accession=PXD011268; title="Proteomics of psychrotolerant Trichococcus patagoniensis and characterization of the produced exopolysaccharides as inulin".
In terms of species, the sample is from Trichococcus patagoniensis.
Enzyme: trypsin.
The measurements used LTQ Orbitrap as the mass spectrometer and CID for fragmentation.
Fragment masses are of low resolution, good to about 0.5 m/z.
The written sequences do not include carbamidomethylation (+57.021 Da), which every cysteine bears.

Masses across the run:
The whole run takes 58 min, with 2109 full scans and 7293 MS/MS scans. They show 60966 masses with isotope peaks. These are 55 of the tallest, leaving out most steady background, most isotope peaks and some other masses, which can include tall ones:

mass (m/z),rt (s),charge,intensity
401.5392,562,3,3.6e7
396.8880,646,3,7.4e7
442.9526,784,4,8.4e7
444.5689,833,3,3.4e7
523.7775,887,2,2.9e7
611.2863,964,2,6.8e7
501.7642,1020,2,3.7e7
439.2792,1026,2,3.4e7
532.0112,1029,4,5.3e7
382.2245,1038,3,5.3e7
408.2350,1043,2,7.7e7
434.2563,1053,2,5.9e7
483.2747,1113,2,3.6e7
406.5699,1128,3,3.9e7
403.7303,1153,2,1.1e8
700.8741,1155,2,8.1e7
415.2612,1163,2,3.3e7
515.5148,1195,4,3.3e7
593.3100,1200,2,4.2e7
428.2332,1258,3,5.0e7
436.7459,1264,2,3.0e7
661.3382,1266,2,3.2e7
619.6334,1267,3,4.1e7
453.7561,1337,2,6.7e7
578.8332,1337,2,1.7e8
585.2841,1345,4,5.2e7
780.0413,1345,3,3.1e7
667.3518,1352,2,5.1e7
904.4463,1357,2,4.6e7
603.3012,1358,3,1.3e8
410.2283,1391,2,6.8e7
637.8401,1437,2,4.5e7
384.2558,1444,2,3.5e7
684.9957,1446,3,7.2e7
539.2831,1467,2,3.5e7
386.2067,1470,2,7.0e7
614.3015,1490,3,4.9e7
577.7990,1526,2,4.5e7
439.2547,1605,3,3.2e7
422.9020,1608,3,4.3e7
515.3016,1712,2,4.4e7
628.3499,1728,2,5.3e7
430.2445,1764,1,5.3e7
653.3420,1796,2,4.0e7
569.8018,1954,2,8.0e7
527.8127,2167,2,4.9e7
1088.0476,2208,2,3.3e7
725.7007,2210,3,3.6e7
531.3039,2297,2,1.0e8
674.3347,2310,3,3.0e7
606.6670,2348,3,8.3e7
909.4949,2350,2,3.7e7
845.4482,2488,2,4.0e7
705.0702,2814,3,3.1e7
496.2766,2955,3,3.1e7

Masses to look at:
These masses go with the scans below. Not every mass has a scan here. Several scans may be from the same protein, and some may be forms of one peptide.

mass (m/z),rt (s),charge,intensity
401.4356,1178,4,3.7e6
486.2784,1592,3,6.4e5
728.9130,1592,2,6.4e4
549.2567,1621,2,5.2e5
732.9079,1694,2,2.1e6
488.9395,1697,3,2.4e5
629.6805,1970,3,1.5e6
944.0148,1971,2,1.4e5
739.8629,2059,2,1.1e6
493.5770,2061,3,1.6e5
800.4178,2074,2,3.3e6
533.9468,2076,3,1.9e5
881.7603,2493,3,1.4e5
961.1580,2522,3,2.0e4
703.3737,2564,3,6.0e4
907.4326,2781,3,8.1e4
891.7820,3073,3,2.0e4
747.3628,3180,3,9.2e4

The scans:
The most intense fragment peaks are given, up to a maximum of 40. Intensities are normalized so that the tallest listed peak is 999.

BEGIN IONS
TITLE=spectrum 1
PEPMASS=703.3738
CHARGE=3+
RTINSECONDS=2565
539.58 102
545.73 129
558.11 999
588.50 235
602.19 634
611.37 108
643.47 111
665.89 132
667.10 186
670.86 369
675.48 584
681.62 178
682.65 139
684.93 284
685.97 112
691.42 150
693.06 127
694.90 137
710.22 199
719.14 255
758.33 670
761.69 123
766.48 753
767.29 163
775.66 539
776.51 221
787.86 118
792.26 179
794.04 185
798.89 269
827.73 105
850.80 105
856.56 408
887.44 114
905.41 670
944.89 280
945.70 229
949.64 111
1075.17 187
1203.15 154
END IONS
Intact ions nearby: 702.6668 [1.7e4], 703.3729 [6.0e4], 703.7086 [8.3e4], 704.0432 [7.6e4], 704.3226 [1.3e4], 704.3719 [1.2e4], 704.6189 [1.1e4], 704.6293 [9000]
Top candidate: YGENKTVIQGLFSIPENAK
Estimated probability: 0.99
From: DNA repair protein RecN (C8U37_10989, A0A2T5IKI4)
Peak assignments:
ion	m/z
b10++	545.73
y5	558.11
y11++ or b11++	602.19
b12++	675.48
b6	693.06
b13-H2O++	710.22
b13++	719.14
y7	758.33
b14++	775.66
b7	792.26
b8-H2O or y8-H2O	887.44
y8 or b8	905.41
y17++	944.89

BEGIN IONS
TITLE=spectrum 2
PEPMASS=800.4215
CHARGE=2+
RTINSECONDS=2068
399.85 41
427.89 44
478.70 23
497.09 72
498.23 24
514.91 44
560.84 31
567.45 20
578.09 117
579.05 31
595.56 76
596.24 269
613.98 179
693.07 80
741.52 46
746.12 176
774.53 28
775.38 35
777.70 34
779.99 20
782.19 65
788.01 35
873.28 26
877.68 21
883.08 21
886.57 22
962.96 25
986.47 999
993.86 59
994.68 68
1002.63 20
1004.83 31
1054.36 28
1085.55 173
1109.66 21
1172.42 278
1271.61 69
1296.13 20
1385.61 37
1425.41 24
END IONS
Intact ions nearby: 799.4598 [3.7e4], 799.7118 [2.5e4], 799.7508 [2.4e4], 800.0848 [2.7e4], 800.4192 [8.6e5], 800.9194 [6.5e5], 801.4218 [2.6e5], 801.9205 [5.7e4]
Top candidate: TINVSVPDEVLEER
Estimated probability: 0.99
From: Dihydroxy-acid dehydratase (ilvD, A0A2T5IPE6)
Peak assignments:
ion	m/z
b5-H2O	497.09
y10-H2O++ or y10-NH3++	578.09
b6-H2O	596.24
b6	613.98
y12++ or b7-H2O	693.07
y6	774.53
y8	986.47
b10	1054.36
y9	1085.55
y10	1172.42
y11	1271.61
y12	1385.61
b13	1425.41

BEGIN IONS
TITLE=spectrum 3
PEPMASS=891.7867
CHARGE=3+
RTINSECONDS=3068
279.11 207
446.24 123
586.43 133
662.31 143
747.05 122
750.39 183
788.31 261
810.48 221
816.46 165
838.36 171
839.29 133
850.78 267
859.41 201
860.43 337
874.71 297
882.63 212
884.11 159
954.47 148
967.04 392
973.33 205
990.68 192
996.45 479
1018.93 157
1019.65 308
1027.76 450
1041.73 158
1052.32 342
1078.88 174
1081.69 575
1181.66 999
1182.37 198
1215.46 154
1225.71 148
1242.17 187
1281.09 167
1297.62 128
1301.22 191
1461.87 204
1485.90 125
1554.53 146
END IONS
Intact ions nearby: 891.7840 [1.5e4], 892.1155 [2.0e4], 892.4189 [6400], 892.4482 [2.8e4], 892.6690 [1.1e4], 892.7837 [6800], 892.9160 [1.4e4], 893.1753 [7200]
Top candidate: YAALVTSANTGGVLKTPEEIFAEYE
Estimated probability: 0.60
From: Dihydroxy-acid dehydratase (ilvD, A0A2T5IPE6), if the peptide is right
Peak assignments:
ion	m/z
b9++	446.24
y19++	1027.76
y20++	1078.88
b21++	1081.69
b23++	1181.66

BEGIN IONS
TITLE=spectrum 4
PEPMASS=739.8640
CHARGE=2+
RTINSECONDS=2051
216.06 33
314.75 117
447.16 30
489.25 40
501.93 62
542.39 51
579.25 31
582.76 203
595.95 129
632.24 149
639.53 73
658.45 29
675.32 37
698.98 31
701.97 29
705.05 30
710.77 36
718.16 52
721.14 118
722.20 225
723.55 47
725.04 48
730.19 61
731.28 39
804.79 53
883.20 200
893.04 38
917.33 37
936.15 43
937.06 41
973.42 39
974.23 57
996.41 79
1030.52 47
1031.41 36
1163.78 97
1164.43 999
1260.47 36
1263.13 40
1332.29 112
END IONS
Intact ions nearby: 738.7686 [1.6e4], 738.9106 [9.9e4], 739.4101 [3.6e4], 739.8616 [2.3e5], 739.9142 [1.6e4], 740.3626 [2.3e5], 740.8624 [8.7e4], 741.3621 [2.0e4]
Top candidate: TNVPAIFCSGGPMK
Estimated probability: 0.90
From: Dihydroxy-acid dehydratase (ilvD, A0A2T5IPE6)
Peak assignments:
ion	m/z
b2	216.06
b3	314.75
b6-NH3	579.25
y11++	582.76
b6	595.95
y12++	632.24
y7-H2O	718.16
b7-H2O	725.04
y8	883.20
b9-NH3	973.42
y9	996.41
y11	1164.43
b13	1332.29

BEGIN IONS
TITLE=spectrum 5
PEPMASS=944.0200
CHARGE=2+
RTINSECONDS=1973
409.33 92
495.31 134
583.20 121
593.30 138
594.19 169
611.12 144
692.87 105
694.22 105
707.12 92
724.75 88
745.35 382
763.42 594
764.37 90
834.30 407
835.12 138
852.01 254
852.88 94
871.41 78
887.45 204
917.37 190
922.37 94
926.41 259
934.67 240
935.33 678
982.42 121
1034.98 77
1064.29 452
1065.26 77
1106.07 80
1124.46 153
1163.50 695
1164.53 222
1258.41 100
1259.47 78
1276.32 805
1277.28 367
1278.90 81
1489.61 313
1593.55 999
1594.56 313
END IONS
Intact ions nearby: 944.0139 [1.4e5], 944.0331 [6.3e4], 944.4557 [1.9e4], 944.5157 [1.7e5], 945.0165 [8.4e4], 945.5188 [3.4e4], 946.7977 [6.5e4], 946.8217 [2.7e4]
Top candidate: LAGGVNVLVETAPEKDFK
Estimated probability: 0.99
From: Aminotransferase (C8U37_10782, A0A2T5ILL0)
Peak assignments:
ion	m/z
b6-NH3	495.31
a7	583.20
b7-H2O	593.30
b7-NH3	594.19
b7	611.12
b8-NH3	707.12
y13++	745.35
y6	763.42
y6 isotope	764.37
y7	834.30
y7 isotope	835.12
y16++	852.01
b17++	871.41
y17++	887.45
y8-H2O	917.37
precursor-H2O++	934.67
y9	1064.29
y9 isotope	1065.26
b12	1124.46
y10	1163.50
y10 isotope	1164.53
y11-H2O	1258.41
y11	1276.32
y11 isotope	1277.28
y13	1489.61
b16	1593.55
b16 isotope	1594.56

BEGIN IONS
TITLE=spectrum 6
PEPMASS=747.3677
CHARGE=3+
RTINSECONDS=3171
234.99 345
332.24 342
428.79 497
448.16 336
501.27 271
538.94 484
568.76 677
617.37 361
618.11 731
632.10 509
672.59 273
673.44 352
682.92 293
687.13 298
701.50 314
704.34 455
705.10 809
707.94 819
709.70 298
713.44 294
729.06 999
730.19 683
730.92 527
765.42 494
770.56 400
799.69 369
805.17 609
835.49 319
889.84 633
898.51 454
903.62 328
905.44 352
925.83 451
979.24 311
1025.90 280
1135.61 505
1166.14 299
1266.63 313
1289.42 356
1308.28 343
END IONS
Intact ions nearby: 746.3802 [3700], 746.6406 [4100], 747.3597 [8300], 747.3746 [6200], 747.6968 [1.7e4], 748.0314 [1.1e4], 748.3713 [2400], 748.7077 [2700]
Top candidate: unassigned

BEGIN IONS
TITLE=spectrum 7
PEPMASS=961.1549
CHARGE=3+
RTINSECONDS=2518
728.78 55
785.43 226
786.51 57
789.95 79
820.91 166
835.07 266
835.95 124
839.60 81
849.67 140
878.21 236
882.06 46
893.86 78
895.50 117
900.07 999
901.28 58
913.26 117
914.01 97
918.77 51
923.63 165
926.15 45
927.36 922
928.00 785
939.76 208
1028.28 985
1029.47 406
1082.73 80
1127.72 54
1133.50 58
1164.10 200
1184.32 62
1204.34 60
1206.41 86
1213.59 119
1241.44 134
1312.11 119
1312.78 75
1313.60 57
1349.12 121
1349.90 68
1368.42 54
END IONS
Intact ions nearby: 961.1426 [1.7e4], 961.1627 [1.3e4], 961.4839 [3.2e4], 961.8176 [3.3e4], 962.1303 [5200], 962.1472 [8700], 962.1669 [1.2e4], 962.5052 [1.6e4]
Top candidate: IAPSSVYSM(+15.99)HDVHEAGGVPAIMNELIK
Estimated probability: 0.99
From: Dihydroxy-acid dehydratase (ilvD, A0A2T5IPE6)
Peak assignments:
ion	m/z
b14++	785.43
y15++	789.95
b15++	820.91
y16++	839.60
b16++	849.67
b17++	878.21
y25+++	900.07
y26+++	923.63
b18++	927.36
y9	1028.28
y9 isotope	1029.47
y20++	1082.73
y10	1127.72
b22++	1133.50
y21++	1164.10
y22++	1213.59
y12	1241.44
b25++	1312.11
y13	1312.78
y13 isotope	1313.60
y25++	1349.12
b26++	1368.42

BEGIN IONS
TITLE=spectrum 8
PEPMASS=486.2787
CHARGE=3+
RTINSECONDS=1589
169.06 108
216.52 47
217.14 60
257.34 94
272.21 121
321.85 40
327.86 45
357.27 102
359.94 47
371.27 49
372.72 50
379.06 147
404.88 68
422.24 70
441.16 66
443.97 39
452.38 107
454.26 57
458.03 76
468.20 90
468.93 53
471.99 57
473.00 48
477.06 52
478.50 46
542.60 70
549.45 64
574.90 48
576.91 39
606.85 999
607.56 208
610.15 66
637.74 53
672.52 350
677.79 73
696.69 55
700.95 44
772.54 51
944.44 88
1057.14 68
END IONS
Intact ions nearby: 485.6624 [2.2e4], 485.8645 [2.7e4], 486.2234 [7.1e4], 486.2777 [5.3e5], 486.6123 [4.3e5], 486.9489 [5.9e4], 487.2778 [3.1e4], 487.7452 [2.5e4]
Top candidate: LMDLVEKDIKPR
Estimated probability: 0.99
From: Dihydroxy-acid dehydratase (ilvD, A0A2T5IPE6)
Peak assignments:
ion	m/z
a2	217.14
y4++	257.34
y2	272.21
b3	359.94
y6++	379.06
y9++	549.45
y10++	606.85
y11++	672.52
b8	944.44

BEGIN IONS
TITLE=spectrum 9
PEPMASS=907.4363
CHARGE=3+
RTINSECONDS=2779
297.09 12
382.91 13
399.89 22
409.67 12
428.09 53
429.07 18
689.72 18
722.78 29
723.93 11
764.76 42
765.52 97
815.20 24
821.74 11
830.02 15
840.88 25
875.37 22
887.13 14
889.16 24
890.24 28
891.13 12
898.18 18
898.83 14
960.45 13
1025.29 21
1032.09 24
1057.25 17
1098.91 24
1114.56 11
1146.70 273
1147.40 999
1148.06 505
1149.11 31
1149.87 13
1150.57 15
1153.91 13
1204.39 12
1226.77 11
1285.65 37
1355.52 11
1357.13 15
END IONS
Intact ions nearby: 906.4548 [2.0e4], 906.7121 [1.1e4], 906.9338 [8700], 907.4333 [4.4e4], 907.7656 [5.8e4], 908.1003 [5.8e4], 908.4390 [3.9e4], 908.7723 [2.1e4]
Top candidate: EAGGIPFEFNTIGVDDGIAM(+15.99)GHIGMR
Estimated probability: 0.45
Other contenders: EAGGIPFEFNTIGVDDGIAMGHIGM(+15.99)R [0.45]
The doubt is over which residue is modified.
From: Dihydroxy-acid dehydratase (ilvD, A0A2T5IPE6)
Peak assignments for the first candidate:
ion	m/z
b5	428.09
b5 isotope	429.07
y14++	722.78
b15-H2O++ or y21+++	765.52
y24+++	840.88
y19++	1025.29
y20++	1098.91
y21++	1147.40

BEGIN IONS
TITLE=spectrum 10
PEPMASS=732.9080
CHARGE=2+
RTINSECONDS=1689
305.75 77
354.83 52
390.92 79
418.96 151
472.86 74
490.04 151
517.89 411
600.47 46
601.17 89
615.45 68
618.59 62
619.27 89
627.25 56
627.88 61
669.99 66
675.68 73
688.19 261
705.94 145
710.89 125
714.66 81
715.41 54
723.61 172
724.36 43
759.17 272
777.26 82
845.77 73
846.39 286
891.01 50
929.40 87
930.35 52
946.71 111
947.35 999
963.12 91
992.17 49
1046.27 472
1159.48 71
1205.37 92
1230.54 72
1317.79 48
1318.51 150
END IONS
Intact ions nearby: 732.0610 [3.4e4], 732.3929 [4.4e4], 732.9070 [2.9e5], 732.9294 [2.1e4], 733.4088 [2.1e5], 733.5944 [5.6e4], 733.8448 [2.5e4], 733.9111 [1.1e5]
Top candidate: YAALVTSANTGGVLK
Estimated probability: 0.99
From: Dihydroxy-acid dehydratase (ilvD, A0A2T5IPE6)
Peak assignments:
ion	m/z
b3	305.75
a4	390.92
b4	418.96
y5	472.86
a5	490.04
b5	517.89
b6-H2O	601.17
b6	619.27
y7-H2O	669.99
y7	688.19
b7	705.94
precursor-H2O++	723.61
y8	759.17
b8	777.26
y9	846.39
b9	891.01
y10-H2O	929.40
y10	947.35
b10	992.17
y11	1046.27
y12	1159.48
b13	1205.37
y13	1230.54
b14	1318.51

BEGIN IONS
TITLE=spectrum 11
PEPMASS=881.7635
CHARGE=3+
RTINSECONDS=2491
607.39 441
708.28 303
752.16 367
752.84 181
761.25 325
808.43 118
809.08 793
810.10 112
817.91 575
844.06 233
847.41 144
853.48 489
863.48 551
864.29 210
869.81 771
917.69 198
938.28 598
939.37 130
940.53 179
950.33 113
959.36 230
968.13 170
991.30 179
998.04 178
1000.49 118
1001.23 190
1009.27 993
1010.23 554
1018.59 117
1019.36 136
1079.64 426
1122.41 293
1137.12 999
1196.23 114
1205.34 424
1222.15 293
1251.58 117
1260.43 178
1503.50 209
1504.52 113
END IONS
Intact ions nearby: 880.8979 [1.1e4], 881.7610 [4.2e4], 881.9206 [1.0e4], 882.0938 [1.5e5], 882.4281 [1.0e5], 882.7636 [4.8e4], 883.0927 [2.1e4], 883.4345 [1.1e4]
Top candidate: EAGIDYDMNRINEIAETTPYLSK
Estimated probability: 0.99
From: Dihydroxy-acid dehydratase (ilvD, A0A2T5IPE6)
Peak assignments:
ion	m/z
y5	607.39
y6	708.28
b13++	761.25
y7	809.08
y7 isotope	810.10
y14++ or b14++	817.91
b15++	853.48
b16++	917.69
y8	938.28
y8 isotope	939.37
y16++	940.53
b17-H2O++	959.36
b17++	968.13
y9-H2O or b9-H2O	991.30
y17++	998.04
y9 or b9	1009.27
b18++	1019.36
y18++	1079.64
y10	1122.41
y19++	1137.12
b21++	1205.34
y21++	1222.15
y11	1251.58
b11-H2O	1260.43
b13-H2O	1503.50
b13-H2O isotope	1504.52

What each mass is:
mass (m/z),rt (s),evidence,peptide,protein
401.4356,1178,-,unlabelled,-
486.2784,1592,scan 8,LMDLVEKDIKPR,ilvD
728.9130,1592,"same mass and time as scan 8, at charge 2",LMDLVEKDIKPR,ilvD
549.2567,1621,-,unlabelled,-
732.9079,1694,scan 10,YAALVTSANTGGVLK,ilvD
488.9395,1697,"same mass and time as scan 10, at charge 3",YAALVTSANTGGVLK,ilvD
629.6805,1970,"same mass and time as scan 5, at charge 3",LAGGVNVLVETAPEKDFK,Aminotransferase (A0A2T5ILL0)
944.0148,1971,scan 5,LAGGVNVLVETAPEKDFK,Aminotransferase (A0A2T5ILL0)
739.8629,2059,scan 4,TNVPAIFCSGGPMK,ilvD
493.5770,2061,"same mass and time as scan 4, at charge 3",TNVPAIFCSGGPMK,ilvD
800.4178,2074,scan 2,TINVSVPDEVLEER,ilvD
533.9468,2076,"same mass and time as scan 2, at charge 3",TINVSVPDEVLEER,ilvD
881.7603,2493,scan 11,EAGIDYDMNRINEIAETTPYLSK,ilvD
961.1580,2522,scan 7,IAPSSVYSM(+15.99)HDVHEAGGVPAIMNELIK,ilvD
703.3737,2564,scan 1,YGENKTVIQGLFSIPENAK,DNA repair protein RecN (A0A2T5IKI4)
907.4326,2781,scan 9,EAGGIPFEFNTIGVDDGIAM(+15.99)GHIGMR (site uncertain),ilvD
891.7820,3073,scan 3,YAALVTSANTGGVLKTPEEIFAEYE (uncertain),"ilvD, if the peptide is right"
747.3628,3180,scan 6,unlabelled,-

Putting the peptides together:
- Scans 2, 4, 7, 8, 9, 10 and 11: 7 peptides of Dihydroxy-acid dehydratase (ilvD, A0A2T5IPE6). These scans cover residues 65-90, 135-148, 238-249, 283-332, 509-522 and 541-555 of its 565 residues. Scan 3 may belong here too.